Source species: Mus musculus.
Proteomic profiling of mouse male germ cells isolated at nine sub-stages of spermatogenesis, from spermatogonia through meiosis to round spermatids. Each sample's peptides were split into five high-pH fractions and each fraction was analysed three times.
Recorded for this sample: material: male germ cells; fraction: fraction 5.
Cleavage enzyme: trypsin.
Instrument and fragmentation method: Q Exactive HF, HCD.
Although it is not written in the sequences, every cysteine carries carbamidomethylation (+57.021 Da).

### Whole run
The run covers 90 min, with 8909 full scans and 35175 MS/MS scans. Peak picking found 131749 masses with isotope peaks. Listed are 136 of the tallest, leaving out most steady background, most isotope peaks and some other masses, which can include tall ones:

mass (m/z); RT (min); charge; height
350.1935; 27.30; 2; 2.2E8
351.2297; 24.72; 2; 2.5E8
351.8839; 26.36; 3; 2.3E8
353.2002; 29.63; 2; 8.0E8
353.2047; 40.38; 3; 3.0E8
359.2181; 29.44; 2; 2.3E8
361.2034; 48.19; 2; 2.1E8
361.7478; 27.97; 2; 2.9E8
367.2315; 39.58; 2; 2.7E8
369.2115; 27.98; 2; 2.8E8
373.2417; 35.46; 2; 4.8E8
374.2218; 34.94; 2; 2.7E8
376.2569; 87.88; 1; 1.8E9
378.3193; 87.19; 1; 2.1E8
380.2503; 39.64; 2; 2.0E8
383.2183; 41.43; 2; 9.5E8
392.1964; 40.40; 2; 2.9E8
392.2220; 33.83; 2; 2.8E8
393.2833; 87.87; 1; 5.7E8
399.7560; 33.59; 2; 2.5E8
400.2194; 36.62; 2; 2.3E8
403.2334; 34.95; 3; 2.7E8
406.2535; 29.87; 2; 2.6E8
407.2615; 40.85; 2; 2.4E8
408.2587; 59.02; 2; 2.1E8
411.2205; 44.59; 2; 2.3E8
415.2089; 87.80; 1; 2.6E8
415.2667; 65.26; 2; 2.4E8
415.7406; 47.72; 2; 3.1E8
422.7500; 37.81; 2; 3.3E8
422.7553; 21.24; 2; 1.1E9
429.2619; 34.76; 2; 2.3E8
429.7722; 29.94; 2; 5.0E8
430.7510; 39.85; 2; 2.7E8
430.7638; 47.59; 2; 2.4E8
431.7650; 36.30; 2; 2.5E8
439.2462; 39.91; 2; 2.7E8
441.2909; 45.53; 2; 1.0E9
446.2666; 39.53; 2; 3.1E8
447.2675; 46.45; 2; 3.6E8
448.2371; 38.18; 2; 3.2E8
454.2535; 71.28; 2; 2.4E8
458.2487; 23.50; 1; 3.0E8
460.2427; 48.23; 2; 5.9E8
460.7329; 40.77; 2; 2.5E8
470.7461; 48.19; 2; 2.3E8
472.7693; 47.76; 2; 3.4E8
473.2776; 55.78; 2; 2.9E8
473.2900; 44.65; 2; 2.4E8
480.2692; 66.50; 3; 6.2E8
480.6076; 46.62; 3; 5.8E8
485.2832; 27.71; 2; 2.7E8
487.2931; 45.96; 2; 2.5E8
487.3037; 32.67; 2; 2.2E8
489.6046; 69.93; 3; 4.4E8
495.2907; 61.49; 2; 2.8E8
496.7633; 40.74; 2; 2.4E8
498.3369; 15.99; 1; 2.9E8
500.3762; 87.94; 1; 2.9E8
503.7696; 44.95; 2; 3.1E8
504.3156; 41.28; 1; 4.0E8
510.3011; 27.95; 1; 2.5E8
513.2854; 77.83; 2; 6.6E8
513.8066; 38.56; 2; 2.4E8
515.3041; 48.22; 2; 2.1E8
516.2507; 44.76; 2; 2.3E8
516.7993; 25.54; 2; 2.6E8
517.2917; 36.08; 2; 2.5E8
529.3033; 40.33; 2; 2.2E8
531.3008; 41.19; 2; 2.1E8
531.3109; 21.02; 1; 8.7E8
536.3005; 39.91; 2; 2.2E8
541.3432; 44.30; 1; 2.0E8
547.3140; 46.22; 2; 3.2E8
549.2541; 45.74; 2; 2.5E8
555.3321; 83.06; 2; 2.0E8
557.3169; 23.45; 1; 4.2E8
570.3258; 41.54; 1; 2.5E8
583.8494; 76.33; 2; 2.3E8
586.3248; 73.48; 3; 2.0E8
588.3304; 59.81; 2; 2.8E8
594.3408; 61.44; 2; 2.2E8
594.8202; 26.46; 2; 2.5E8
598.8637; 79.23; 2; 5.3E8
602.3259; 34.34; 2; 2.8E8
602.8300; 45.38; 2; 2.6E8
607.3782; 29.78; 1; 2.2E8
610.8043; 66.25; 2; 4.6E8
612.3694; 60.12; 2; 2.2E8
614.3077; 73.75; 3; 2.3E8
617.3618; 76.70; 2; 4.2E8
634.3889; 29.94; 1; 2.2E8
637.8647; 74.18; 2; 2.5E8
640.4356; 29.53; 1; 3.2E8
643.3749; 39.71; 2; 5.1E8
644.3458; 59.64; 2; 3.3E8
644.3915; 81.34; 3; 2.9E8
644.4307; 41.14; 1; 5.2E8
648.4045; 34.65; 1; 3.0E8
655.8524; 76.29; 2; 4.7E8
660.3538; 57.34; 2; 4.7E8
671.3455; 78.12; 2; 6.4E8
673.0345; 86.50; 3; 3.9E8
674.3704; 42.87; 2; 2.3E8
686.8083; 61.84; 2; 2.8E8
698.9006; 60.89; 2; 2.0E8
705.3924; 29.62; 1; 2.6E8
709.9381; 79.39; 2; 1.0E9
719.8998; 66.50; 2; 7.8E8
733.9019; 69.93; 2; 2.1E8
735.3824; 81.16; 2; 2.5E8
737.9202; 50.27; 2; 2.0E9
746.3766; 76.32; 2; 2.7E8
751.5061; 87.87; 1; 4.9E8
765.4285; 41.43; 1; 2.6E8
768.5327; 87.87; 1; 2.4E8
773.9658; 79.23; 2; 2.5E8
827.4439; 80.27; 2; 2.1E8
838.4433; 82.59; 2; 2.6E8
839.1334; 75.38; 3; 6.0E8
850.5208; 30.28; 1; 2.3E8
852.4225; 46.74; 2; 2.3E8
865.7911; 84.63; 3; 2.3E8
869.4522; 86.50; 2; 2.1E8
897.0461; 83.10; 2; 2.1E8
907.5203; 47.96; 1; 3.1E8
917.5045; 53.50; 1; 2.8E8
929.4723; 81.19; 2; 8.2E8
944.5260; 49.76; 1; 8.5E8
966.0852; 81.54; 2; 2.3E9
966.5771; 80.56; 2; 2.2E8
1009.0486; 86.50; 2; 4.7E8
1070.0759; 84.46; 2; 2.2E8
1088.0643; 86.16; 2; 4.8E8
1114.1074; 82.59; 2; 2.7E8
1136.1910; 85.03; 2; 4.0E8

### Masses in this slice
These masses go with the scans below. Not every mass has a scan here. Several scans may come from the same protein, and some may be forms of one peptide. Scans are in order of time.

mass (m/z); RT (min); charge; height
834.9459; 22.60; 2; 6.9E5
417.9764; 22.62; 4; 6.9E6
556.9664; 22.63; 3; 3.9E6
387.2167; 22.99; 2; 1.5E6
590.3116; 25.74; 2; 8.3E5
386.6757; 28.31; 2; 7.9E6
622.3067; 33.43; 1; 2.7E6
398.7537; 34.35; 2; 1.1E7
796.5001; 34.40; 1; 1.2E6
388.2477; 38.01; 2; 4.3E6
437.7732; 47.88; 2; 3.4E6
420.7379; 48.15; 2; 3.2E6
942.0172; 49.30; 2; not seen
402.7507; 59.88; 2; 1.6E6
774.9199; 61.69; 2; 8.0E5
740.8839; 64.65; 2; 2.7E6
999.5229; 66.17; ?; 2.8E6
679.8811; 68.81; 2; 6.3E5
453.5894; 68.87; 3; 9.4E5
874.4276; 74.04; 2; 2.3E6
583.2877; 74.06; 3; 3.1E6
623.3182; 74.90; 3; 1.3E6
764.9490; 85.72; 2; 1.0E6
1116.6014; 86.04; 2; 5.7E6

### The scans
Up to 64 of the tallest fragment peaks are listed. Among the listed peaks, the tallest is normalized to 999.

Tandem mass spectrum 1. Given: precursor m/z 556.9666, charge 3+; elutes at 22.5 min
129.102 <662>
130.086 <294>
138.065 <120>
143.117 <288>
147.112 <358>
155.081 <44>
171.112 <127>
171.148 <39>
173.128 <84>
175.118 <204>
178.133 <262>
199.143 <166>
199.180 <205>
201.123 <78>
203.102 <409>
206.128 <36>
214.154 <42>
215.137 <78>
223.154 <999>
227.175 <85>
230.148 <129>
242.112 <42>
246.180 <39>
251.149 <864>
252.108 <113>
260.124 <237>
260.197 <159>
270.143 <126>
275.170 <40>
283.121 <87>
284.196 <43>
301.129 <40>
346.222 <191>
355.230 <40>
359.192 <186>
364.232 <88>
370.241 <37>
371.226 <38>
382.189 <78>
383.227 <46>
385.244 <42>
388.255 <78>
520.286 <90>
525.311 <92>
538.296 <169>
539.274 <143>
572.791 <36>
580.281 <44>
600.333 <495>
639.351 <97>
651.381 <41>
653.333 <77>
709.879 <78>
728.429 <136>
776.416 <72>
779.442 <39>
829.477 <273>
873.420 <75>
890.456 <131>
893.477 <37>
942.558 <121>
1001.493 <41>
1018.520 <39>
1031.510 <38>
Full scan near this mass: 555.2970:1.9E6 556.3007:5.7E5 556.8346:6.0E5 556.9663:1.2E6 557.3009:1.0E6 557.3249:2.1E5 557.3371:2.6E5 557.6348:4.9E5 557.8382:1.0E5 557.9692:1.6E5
Assignments: 147.112: y1 +K | 260.197: y2 +L | 388.255: y3 +Q | 525.311: y4 +H | 639.351: y5 +N | 776.416: y6 +H | 890.456: y7 +N | 1018.520: y8 +Q | 653.333: y11^2 +SSL | 709.879: y12^2 +I | 251.149: b2 +HL | 364.232: b3 +I | 538.296: b5 +SS | 651.381: b6 +L | 779.442: b7 +Q | 893.477: b8 +N | 572.791: b10^2 +HN | 129.102: y1-H2O | 130.086: y1-NH3 | 370.241: y3-H2O | 371.226: y3-NH3 | 873.420: y7-NH3 | 1001.493: y8-NH3 | 346.222: b3-H2O | 520.286: b5-H2O | 223.154: a2 | 173.128: internal-IS-CO | 199.180: internal-LI-CO | 201.123: internal-IS | 227.175: internal-LI | 252.108: internal-NH
Candidate: HLISSLQNHNHQLK
How sure: confident
Alternative assignments: none found

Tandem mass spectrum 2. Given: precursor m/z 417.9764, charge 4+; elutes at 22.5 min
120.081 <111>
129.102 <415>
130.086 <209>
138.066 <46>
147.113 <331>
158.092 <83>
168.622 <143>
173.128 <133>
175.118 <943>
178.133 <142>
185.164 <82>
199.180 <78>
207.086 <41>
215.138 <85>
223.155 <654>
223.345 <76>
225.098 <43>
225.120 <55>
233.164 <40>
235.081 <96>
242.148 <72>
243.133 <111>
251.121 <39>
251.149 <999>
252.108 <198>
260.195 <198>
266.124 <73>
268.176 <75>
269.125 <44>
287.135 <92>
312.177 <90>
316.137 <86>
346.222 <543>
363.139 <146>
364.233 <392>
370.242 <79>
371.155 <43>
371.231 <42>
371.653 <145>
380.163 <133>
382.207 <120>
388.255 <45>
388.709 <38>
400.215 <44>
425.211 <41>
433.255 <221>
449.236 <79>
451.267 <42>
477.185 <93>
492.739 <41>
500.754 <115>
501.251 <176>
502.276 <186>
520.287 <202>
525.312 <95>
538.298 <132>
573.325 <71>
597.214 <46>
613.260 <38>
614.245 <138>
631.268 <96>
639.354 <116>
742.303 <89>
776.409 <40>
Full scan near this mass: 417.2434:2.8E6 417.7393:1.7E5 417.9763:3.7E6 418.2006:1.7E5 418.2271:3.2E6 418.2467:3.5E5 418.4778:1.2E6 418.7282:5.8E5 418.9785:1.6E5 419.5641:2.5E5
The same neutral mass as scan 1, in a different charge state and at about the same time. Recurring here: scan 1's b3, b5, y1, y2, y3, y4, y5 and y6.
Assignments: 147.113: y1 +K | 260.195: y2 +L | 388.255: y3 +Q | 525.312: y4 +H | 639.354: y5 +N | 776.409: y6 +H | 388.709: y6^2 | 251.149: b2 +HL | 364.233: b3 +I | 451.267: b4 +S | 538.298: b5 +S | 129.102: y1-H2O | 130.086: y1-NH3 | 370.242: y3-H2O | 371.231: y3-NH3 | 501.251: y8-NH3^2 | 346.222: b3-H2O | 433.255: b4-H2O | 520.287: b5-H2O | 223.155: a2 | 242.148: internal-LQ | 252.108: internal-NH | 266.124: internal-HQ
Candidate: HLISSLQNHNHQLK
How sure: confident
Alternative assignments: none found

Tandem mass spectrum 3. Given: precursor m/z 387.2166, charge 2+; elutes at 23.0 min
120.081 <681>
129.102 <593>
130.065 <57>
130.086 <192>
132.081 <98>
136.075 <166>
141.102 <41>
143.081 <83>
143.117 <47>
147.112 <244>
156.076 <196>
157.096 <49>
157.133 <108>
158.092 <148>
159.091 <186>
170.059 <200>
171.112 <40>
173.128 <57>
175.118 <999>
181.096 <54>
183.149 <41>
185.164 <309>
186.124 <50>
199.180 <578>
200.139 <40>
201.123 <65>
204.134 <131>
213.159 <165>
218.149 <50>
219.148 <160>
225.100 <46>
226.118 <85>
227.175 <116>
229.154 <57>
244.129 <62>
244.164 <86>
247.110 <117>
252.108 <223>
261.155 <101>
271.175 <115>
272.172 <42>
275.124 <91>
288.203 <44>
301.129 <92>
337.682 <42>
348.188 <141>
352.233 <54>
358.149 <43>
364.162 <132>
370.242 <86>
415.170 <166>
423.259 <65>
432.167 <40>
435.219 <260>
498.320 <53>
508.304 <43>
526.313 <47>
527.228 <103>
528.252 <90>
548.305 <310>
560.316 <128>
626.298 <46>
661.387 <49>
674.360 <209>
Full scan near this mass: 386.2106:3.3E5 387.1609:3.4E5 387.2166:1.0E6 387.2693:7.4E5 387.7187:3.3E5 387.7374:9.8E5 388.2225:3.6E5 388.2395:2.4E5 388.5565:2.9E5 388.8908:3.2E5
Assignments: 147.112: y1 +K | 423.259: y3 +YL | 560.316: y4 +H | 674.360: y6 +GG | 337.682: y6^2 | 157.096: b2 +VG | 130.086: y1-NH3 | 129.102: a2 | 186.124: a3 | 136.075: imm. Y
Candidate: VGGHYLK
How sure: likely
Alternative assignments: none found

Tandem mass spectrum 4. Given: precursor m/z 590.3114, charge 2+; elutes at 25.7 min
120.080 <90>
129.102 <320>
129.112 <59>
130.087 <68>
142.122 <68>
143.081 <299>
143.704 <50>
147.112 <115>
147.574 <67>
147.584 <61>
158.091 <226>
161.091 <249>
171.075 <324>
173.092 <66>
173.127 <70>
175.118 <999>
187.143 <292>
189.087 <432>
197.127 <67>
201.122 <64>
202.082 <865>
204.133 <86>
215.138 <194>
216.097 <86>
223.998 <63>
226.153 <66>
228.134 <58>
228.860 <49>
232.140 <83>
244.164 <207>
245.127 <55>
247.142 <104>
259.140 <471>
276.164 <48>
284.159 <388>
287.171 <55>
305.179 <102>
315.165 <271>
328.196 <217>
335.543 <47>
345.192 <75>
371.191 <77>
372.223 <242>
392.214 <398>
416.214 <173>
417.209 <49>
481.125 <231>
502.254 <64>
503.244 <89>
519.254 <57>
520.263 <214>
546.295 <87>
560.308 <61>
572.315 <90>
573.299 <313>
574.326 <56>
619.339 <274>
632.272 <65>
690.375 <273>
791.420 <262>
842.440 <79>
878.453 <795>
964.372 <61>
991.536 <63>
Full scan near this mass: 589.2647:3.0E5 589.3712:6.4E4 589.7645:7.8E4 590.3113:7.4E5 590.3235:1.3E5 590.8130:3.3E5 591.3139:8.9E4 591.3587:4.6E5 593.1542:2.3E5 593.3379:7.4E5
Assignments: 147.112: y1 +K | 204.133: y2 +G | 305.179: y3 +T | 392.214: y4 +S | 520.263: y5 +Q | 619.339: y6 +V | 690.375: y7 +A | 791.420: y8 +T | 878.453: y9 +S | 991.536: y10 +I | 189.087: b2 +ST | 129.102: y1-H2O | 130.087: y1-NH3 | 287.171: y3-H2O | 502.254: y5-H2O | 503.244: y5-NH3 | 171.075: b2-H2O | 284.159: b3-H2O | 371.191: b4-H2O | 161.091: a2 | 315.165: internal-VQS | 416.214: internal-VQST
Candidate: STISTAVQSTGK
How sure: confident
Alternative assignments: none found

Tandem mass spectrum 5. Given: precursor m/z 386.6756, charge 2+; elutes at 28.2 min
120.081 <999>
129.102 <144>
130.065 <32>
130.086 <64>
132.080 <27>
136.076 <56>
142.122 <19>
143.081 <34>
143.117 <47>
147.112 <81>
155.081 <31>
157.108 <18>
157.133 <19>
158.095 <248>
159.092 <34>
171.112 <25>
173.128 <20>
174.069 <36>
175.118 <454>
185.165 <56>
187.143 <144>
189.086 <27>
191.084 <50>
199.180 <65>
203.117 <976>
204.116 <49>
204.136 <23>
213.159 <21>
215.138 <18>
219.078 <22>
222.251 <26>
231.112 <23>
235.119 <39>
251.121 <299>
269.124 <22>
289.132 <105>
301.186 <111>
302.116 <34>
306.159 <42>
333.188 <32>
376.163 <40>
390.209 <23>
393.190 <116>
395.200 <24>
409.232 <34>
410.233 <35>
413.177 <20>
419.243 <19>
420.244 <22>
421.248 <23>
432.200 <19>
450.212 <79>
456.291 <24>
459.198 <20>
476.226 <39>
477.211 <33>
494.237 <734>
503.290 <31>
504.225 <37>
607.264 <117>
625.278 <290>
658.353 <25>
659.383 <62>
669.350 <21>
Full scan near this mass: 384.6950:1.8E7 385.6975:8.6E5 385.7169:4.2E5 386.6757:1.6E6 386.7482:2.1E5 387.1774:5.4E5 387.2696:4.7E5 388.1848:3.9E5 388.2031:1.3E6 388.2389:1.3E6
Assignments: no ion series assigned
Candidate: none found

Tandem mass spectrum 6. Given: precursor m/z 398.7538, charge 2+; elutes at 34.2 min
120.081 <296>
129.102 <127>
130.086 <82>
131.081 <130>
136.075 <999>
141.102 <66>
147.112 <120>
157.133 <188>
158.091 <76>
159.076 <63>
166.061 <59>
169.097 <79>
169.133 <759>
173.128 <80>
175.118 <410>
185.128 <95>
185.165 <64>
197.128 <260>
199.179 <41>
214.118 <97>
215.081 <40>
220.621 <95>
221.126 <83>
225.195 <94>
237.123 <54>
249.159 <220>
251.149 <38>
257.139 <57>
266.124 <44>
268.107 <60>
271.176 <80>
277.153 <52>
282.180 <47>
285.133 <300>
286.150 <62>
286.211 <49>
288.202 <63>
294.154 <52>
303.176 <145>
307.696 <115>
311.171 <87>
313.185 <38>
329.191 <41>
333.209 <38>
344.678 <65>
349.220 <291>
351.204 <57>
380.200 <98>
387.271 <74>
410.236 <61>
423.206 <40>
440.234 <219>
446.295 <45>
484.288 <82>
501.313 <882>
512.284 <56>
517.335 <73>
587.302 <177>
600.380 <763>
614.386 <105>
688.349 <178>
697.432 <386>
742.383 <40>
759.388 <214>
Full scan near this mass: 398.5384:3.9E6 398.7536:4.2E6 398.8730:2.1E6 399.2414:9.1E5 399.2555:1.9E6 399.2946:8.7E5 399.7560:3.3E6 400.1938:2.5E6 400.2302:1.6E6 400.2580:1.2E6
Assignments: 175.118: y1 +R | 288.202: y2 +L | 387.271: y3 +V | 501.313: y4 +N | 600.380: y5 +V | 697.432: y6 +P | 349.220: y6^2 | 197.128: b2 +VP | 410.236: b4 +VN | 158.091: y1-NH3 | 271.176: y2-NH3 | 484.288: y4-NH3 | 169.133: a2 | 214.118: internal-VN | 311.171: internal-PVN | 313.185: internal-VNV
Candidate: VPVNVLR
How sure: confident
Alternative assignments: none found
Likely also present: GTYLATFHQR, charge 3, m/z 398.54; its peaks: 159.076: b2 | 303.176: y2 | 440.234: y3 | 587.302: y4 | 688.349: y5 | 759.388: y6

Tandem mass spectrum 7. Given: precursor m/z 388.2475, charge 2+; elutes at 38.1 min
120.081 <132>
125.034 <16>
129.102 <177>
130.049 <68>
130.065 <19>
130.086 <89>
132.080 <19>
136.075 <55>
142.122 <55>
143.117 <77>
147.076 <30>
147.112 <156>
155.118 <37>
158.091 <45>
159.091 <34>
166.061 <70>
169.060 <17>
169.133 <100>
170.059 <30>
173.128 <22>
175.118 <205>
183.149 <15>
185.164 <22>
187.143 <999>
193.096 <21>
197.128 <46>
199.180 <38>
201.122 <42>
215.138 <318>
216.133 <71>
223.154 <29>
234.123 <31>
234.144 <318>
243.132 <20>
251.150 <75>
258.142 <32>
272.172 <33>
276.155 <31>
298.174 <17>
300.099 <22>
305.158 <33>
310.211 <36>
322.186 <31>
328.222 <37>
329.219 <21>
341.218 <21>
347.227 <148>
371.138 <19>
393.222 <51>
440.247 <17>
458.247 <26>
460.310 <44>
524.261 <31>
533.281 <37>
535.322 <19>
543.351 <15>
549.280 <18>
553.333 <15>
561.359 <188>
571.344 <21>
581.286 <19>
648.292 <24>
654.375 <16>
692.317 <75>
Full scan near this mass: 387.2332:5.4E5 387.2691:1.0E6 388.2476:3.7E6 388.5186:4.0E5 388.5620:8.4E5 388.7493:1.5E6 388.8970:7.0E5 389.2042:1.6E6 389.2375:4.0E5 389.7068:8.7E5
Assignments: 147.112: y1 +K | 234.144: y2 +S | 347.227: y3 +I | 460.310: y4 +L | 561.359: y5 +T | 215.138: b2 +TL | 129.102: y1-H2O | 130.086: y1-NH3 | 216.133: y2-H2O | 329.219: y3-H2O | 543.351: y5-H2O | 197.128: b2-H2O | 298.174: b3-H2O | 187.143: a2 | 173.128: internal-IS-CO | 201.122: internal-IS | 310.211: internal-LTL-H2O | 328.222: internal-LTL
Candidate: TLTLISK
How sure: likely
Alternative assignments: TLTLLSK (unlikely)
The sequence fits with Ile and with Leu.

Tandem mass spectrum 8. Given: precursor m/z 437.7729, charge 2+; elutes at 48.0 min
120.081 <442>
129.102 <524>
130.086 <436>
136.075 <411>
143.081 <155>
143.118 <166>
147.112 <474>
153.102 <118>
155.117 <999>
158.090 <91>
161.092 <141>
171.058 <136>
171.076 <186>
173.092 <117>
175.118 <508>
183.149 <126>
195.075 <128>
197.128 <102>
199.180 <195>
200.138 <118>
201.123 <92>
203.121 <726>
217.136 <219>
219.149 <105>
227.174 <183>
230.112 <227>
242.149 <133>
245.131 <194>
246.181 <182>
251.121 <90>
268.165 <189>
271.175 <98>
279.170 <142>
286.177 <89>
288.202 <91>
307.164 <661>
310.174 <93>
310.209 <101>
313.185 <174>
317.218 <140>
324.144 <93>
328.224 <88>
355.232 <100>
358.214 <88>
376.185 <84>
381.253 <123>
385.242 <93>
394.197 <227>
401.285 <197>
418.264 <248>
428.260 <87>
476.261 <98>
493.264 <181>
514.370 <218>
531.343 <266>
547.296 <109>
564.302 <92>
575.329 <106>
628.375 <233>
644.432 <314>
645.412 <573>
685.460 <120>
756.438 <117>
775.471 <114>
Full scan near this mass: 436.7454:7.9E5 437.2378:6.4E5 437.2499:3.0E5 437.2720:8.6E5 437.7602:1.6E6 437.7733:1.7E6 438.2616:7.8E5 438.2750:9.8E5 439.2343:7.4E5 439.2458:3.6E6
Assignments: 147.112: y1 +K | 246.181: y2 +V | 317.218: y3 +A | 418.264: y4 +T | 531.343: y5 +L | 644.432: y6 +I | 775.471: y7 +M | 129.102: y1-H2O | 130.086: y1-NH3 | 201.123: y4-NH3^2 | 203.121: a2 | 268.165: internal-LTA-H2O | 286.177: internal-LTA | 310.209: internal-ILT-H2O | 328.224: internal-ILT | 358.214: internal-MIL | 385.242: internal-LTAV
Candidate: VMILTAVK
How sure: confident
Alternative assignments: none found

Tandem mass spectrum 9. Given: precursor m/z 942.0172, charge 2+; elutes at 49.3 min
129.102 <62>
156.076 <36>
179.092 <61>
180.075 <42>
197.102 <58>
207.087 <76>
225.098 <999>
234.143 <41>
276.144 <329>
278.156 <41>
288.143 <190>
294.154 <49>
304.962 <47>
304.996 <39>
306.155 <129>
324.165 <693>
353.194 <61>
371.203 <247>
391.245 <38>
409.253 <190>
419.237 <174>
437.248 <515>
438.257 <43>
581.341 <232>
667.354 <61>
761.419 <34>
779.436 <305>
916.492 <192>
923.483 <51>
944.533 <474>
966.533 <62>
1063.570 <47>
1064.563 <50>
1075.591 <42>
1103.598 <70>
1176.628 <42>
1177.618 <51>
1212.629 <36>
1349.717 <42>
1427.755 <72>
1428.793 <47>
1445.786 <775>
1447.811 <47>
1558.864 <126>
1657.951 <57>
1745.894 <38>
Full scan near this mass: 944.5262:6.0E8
Assignments: 234.143: y2 +SK | 371.203: y3 +H | 581.341: y5 +PI | 779.436: y7 +PT | 916.492: y8 +H | 1063.570: y9 +F | 1445.786: y13 | 1558.864: y14 +L | 1657.951: y15 +V | 225.098: b2 +HS | 324.165: b3 +V | 437.248: b4 +L | 966.533: b9 | 1103.598: b10 +H | 129.102: y1-H2O | 353.194: y3-H2O | 761.419: y7-H2O | 1427.755: y13-H2O | 207.087: b2-H2O | 306.155: b3-H2O | 419.237: b4-H2O | 197.102: a2 | 409.253: a4 | 667.354: internal-PTALFH
Candidate: HSVLPTALFHPTPIHSK as its M+1 isotope
How sure: confident
Alternative assignments: none found

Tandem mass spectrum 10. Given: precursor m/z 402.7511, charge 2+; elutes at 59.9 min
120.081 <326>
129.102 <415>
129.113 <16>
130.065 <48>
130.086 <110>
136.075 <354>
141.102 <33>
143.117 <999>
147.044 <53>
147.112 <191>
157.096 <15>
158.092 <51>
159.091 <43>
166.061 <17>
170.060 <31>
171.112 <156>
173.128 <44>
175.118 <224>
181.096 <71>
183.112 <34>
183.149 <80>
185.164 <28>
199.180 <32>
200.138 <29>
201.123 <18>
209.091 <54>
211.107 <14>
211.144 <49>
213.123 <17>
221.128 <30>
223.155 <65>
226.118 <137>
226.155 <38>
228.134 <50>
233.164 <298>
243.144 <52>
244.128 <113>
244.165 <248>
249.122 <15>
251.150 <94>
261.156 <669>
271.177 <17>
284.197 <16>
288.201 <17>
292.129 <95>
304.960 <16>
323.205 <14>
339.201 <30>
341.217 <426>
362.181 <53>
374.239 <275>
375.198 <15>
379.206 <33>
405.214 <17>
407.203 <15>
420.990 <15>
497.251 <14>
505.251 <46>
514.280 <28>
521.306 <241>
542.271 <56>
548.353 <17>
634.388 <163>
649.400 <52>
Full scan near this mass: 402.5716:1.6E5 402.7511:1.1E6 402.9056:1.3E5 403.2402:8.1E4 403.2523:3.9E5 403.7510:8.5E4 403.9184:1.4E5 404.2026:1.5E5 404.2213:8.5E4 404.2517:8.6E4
Assignments: 147.112: y1 +K | 261.156: y2 +N | 374.239: y3 +L | 521.306: y4 +F | 634.388: y5 +L | 171.112: b2 +GI | 284.197: b3 +L | 129.102: y1-H2O | 130.086: y1-NH3 | 243.144: y2-H2O | 244.128: y2-NH3 | 143.117: a2 | 200.138: internal-LN-CO | 228.134: internal-LN | 120.081: imm. F
Candidate: GILFLNK
How sure: probable
Alternative assignments: none found

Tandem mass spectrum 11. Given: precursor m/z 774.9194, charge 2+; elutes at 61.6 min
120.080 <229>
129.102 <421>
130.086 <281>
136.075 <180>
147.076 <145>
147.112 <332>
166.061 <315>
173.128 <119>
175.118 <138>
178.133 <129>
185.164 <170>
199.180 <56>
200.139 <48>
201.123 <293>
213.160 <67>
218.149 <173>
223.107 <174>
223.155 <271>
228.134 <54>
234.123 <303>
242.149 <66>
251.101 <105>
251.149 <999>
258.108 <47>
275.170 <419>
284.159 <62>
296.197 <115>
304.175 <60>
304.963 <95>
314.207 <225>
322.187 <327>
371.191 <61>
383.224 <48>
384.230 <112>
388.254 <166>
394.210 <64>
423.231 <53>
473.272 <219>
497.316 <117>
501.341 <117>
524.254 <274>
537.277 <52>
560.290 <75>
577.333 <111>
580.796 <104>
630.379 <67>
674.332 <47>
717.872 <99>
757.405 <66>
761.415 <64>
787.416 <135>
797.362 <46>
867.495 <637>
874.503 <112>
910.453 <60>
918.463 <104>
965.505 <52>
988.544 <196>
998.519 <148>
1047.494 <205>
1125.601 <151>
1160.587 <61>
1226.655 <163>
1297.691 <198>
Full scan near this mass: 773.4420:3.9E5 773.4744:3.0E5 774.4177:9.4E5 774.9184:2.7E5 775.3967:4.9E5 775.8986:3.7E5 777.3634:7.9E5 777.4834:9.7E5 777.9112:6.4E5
Assignments: 147.112: y1 +K | 218.149: y2 +A | 275.170: y3 +G | 388.254: y4 +L | 501.341: y5 +L | 630.379: y6 +E | 761.415: y7 +M | 874.503: y8 +L | 988.544: y9 +N | 1125.601: y10 +H | 1226.655: y11 +T | 1297.691: y12 +A | 717.872: y13^2 +H | 251.149: b2 +LH | 322.187: b3 +A | 423.231: b4 +T | 560.290: b5 +H | 674.332: b6 +N | 787.416: b7 +L | 394.210: b7^2 | 918.463: b8 +M | 1047.494: b9 +E | 524.254: b9^2 | 1160.587: b10 +L | 580.796: b10^2 | 129.102: y1-H2O | 130.086: y1-NH3 | 200.139: y2-H2O | 201.123: y2-NH3 | 304.175: b3-H2O | 223.155: a2 | 228.134: internal-NL | 242.149: internal-LGA
Candidate: LHATHNLMELLGAK as its M+1 isotope
How sure: confident
Alternative assignments: none found

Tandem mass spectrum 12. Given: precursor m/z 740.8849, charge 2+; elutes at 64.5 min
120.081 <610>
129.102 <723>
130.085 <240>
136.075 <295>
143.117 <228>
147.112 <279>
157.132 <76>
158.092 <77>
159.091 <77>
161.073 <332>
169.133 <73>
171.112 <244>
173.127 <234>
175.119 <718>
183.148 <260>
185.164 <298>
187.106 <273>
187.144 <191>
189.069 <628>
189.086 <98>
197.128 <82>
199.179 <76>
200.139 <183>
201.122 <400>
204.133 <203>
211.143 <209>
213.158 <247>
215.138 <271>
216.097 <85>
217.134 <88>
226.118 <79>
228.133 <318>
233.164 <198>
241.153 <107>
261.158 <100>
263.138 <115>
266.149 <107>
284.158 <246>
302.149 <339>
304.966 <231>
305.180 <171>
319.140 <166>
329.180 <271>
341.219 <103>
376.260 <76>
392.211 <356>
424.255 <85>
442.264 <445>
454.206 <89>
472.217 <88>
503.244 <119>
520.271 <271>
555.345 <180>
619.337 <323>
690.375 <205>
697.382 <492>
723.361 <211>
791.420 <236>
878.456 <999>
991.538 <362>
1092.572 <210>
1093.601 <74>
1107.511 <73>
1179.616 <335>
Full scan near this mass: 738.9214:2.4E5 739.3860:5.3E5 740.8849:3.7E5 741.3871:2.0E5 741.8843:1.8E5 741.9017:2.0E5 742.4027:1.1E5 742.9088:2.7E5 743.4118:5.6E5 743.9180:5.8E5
Relative to scan 4, the neutral mass is about 301.15 Da heavier. The peaks in common include that scan's y3, y4, y5, y6, y7, y8, y9 and y10.
Assignments: 147.112: y1 +K | 204.133: y2 +G | 305.180: y3 +T | 392.211: y4 +S | 520.271: y5 +Q | 619.337: y6 +V | 690.375: y7 +A | 791.420: y8 +T | 878.456: y9 +S | 991.538: y10 +I | 1179.616: y12 +ST | 189.069: b2 +GM | 302.149: b3 +L | 129.102: y1-H2O | 130.085: y1-NH3 | 187.106: y2-NH3 | 503.244: y5-NH3 | 472.217: b5-H2O | 161.073: a2
Candidate: GMLSTISTAVQSTGK
How sure: confident
Alternative assignments: none found

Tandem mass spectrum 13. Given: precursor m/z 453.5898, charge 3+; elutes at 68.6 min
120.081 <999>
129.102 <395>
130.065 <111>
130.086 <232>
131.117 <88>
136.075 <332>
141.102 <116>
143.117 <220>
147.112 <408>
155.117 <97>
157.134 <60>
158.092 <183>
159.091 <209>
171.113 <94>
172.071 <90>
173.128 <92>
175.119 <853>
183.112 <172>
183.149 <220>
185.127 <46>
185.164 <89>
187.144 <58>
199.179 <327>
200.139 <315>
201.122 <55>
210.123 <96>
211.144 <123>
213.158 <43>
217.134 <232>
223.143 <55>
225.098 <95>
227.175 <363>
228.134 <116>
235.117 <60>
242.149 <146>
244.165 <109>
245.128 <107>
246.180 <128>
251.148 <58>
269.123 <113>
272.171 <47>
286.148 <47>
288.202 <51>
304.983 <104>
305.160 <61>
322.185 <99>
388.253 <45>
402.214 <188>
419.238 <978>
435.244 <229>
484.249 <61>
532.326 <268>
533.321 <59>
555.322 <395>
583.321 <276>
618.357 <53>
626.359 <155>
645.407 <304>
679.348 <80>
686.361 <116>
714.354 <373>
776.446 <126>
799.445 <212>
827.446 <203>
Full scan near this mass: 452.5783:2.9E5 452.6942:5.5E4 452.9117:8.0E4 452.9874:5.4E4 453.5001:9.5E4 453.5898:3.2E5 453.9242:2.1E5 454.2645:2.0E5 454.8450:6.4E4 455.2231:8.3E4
Assignments: 175.119: y1 +R | 322.185: y2 +F | 419.238: y3 +P | 210.123: y3^2 | 532.326: y4 +L | 645.407: y5 +L | 776.446: y6 +M | 286.148: b2 +ER | 484.249: b4 +PT | 583.321: b5 +V | 714.354: b6 +M | 827.446: b7 +L | 158.092: y1-NH3 | 305.160: y2-NH3 | 402.214: y3-NH3 | 269.123: b2-NH3 | 555.322: a5 | 686.361: a6 | 799.445: a7 | 173.128: internal-TV-CO | 183.112: internal-TV-H2O | 183.149: internal-LP-CO | 199.179: internal-LL-CO | 201.122: internal-TV | 211.144: internal-LP | 217.134: internal-PF-CO | 227.175: internal-LL | 245.128: internal-PF | 120.081: imm. F
Candidate: ERPTVMLLPFR
How sure: confident
Alternative assignments: none found

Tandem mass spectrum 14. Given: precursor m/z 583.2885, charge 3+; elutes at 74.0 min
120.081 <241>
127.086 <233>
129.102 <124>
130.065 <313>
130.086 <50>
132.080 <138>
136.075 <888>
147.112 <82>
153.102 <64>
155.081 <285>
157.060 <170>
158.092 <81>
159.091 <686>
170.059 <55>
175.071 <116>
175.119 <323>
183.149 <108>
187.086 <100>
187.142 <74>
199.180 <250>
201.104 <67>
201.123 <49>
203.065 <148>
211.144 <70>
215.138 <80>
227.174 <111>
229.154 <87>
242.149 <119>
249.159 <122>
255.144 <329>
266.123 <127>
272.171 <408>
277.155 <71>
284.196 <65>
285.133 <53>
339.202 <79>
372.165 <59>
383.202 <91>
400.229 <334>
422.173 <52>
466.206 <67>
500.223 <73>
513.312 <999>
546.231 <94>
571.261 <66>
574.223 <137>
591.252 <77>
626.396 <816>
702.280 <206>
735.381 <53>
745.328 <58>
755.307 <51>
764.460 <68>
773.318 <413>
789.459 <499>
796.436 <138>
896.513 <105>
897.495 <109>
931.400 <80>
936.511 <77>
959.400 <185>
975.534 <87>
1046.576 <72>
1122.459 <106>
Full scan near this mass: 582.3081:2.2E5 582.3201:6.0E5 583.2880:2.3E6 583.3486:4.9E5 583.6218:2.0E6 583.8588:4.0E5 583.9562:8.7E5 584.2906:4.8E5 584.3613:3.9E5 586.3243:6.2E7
Assignments: 175.119: y1 +R | 272.171: y2 +P | 400.229: y3 +Q | 513.312: y4 +L | 626.396: y5 +L | 789.459: y6 +Y | 975.534: y7 +W | 1046.576: y8 +A | 203.065: b2 +SD | 574.223: b5 +SFH | 702.280: b6 +Q | 773.318: b7 +A | 959.400: b8 +W | 1122.459: b9 +Y | 158.092: y1-NH3 | 255.144: y2-NH3 | 383.202: y3-NH3 | 755.307: b7-H2O | 175.071: a2 | 546.231: a5 | 745.328: a7 | 931.400: a8 | 199.180: internal-LL-CO | 227.174: internal-LL | 242.149: internal-LQ | 249.159: internal-YL-CO | 266.123: internal-HQ | 277.155: internal-YL | 285.133: internal-FH | 339.202: internal-LQP | 372.165: internal-SFH | 500.223: internal-SFHQ | 120.081: imm. F | 136.075: imm. Y | 159.091: imm. W
Candidate: SDSFHQAWYLLQPR
How sure: confident
Alternative assignments: none found

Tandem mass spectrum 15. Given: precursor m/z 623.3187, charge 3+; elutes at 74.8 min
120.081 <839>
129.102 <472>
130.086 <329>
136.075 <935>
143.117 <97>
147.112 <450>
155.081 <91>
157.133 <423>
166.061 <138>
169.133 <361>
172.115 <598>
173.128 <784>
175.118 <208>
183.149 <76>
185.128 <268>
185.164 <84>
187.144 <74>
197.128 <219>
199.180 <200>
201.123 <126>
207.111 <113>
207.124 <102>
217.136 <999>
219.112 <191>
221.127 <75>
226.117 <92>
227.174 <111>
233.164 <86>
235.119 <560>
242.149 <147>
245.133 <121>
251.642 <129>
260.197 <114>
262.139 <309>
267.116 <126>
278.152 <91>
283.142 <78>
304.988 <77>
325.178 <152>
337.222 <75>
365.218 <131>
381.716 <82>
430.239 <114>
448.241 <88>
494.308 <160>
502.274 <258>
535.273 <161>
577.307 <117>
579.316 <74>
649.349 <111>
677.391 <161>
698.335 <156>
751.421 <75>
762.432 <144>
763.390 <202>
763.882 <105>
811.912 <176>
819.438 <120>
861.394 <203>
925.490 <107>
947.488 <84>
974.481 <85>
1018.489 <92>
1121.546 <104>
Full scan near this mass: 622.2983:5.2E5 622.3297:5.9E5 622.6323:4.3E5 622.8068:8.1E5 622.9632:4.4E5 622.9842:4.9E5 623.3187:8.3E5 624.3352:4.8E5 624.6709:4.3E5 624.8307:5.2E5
Assignments: 147.112: y1 +K | 262.139: y2 +D | 448.241: y4 +SV | 535.273: y5 +S | 698.335: y6 +Y | 861.394: y7 +Y | 974.481: y8 +L | 1121.546: y9 +F | 763.390: y13^2 | 811.912: y14^2 +P | 245.133: b2 +MI | 129.102: y1-H2O | 130.086: y1-NH3 | 217.136: a2 | 365.218: internal-IPPG | 502.274: internal-PPGIH | 649.349: internal-PPGIHF | 120.081: imm. F | 136.075: imm. Y
Candidate: MIPPGIHFLYYSSVDK as its M+1 isotope
How sure: confident
Alternative assignments: none found

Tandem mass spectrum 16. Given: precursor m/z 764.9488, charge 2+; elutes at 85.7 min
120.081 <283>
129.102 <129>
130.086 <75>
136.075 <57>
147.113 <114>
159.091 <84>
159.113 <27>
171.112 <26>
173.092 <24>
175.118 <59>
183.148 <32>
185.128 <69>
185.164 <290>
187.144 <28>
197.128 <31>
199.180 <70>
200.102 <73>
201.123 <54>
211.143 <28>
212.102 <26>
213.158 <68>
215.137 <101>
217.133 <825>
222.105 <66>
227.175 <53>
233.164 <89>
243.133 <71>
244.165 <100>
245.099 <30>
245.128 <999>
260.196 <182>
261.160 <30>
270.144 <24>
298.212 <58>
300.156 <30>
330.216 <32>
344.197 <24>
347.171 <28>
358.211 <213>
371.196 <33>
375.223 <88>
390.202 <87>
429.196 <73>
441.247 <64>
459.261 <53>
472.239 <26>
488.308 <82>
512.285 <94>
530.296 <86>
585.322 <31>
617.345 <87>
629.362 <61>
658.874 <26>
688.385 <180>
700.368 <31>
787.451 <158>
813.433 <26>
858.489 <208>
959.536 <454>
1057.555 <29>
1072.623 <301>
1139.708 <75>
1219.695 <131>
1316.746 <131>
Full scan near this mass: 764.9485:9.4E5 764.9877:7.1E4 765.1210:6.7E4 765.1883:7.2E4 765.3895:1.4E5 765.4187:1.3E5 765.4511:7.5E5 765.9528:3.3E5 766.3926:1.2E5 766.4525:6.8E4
Assignments: 147.113: y1 +K | 260.196: y2 +L | 375.223: y3 +D | 488.308: y4 +L | 617.345: y5 +E | 688.385: y6 +A | 787.451: y7 +V | 858.489: y8 +A | 959.536: y9 +T | 1072.623: y10 +I | 1219.695: y11 +F | 1316.746: y12 +P | 658.874: y12^2 | 213.158: b2 +LV | 129.102: y1-H2O | 130.086: y1-NH3 | 185.164: a2 | 300.156: internal-VAE | 344.197: internal-VPF | 358.211: internal-PFI | 429.196: internal-AELD | 459.261: internal-PFIT | 530.296: internal-PFITA | 629.362: internal-PFITAV | 120.081: imm. F
Candidate: LVPFITAVAELDLK
How sure: confident
Alternative assignments: none found

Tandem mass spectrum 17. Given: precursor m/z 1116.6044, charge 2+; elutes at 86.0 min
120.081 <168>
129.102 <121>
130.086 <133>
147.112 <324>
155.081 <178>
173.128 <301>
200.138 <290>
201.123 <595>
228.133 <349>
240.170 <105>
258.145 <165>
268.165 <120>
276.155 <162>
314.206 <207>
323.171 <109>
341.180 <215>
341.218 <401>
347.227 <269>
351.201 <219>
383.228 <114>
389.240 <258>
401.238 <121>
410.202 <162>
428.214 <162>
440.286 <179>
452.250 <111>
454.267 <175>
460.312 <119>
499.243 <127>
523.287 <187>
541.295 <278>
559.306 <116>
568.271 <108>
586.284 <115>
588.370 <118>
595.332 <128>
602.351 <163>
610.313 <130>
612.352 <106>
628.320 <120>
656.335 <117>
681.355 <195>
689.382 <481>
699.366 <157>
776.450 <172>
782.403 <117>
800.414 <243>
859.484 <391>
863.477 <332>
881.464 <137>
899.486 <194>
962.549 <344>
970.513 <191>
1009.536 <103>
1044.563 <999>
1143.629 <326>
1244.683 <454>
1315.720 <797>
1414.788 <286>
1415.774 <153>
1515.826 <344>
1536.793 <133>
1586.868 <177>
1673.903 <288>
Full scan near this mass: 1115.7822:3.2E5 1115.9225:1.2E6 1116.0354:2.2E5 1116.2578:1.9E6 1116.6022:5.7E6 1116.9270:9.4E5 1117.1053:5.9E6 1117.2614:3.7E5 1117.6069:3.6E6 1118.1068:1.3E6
Assignments: 147.112: y1 +K | 276.155: y2 +E | 389.240: y3 +I | 602.351: y5 +NV | 689.382: y6 +S | 859.484: y8 +GI | 1044.563: y10 +GQ | 1143.629: y11 +V | 1244.683: y12 +T | 1315.720: y13 +A | 1414.788: y14 +V | 1515.826: y15 +T | 1586.868: y16 +A | 1673.903: y17 +S | 201.123: b2 +SL | 314.206: b3 +L | 401.238: b4 +S | 559.306: b6 +SA | 129.102: y1-H2O | 130.086: y1-NH3 | 258.145: y2-H2O | 383.228: b4-H2O | 541.295: b6-H2O | 699.366: b8-H2O | 800.414: b9-H2O | 899.486: b10-H2O | 970.513: b11-H2O | 173.128: a2
Candidate: SLLSSASATVATVGQGISNVIEK
How sure: confident
Alternative assignments: none found

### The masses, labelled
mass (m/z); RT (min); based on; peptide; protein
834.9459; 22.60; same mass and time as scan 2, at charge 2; HLISSLQNHNHQLK; Rnf20 (or a close relative)
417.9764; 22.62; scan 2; HLISSLQNHNHQLK; Rnf20 (or a close relative)
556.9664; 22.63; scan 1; HLISSLQNHNHQLK; Rnf20 (or a close relative)
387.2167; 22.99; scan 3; VGGHYLK (uncertain); Rasa2, if the peptide is right
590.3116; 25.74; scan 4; STISTAVQSTGK; Fam114a2
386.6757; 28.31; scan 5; unknown; -
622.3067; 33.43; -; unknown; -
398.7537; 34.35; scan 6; VPVNVLR; Rasa2
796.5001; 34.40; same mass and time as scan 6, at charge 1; VPVNVLR; Rasa2
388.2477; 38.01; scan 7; TLTLISK (I or L uncertain); Rasa2 (or a close relative)
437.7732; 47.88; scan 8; VMILTAVK; Shprh
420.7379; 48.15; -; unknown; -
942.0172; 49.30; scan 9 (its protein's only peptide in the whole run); HSVLPTALFHPTPIHSK as its M+1 isotope; Ctdp1 (rests on one peptide)
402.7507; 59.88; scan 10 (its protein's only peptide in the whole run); GILFLNK; Ppp4r3b (or a close relative) (rests on one peptide)
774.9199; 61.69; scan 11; LHATHNLMELLGAK as its M+1 isotope; Shprh
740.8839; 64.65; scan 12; GMLSTISTAVQSTGK; Fam114a2
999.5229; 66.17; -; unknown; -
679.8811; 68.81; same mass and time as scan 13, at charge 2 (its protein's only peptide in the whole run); ERPTVMLLPFR; Tinf2 (rests on one peptide)
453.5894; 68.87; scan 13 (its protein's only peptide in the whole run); ERPTVMLLPFR; Tinf2 (rests on one peptide)
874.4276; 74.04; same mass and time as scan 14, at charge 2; SDSFHQAWYLLQPR; Rasa2
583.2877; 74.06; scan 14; SDSFHQAWYLLQPR; Rasa2
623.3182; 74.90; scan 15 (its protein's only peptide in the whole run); MIPPGIHFLYYSSVDK as its M+1 isotope; Aar2 (rests on one peptide)
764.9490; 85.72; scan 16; LVPFITAVAELDLK; Rasa2
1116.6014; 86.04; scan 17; SLLSSASATVATVGQGISNVIEK; Fam114a2

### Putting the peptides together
- Scans 4, 12 and 17: 3 peptides of Protein FAM114A2 (Fam114a2, Q8VE88). These scans cover residues 88-110 and 149-163 of its 497 residues.
- Scans 6, 7, 14 and 16: 4 peptides of Ras GTPase-activating protein 2 (Rasa2, P58069). These scans cover residues 273-293, 373-386 and 536-542 of its 847 residues. 1 of the peptides could also come from a close relative. Scan 3 may belong here too.
- Scans 8 and 11: 2 peptides of E3 ubiquitin-protein ligase SHPRH (Shprh, Q7TPQ3). These scans cover residues 439-446 and 1060-1073 of its 1674 residues.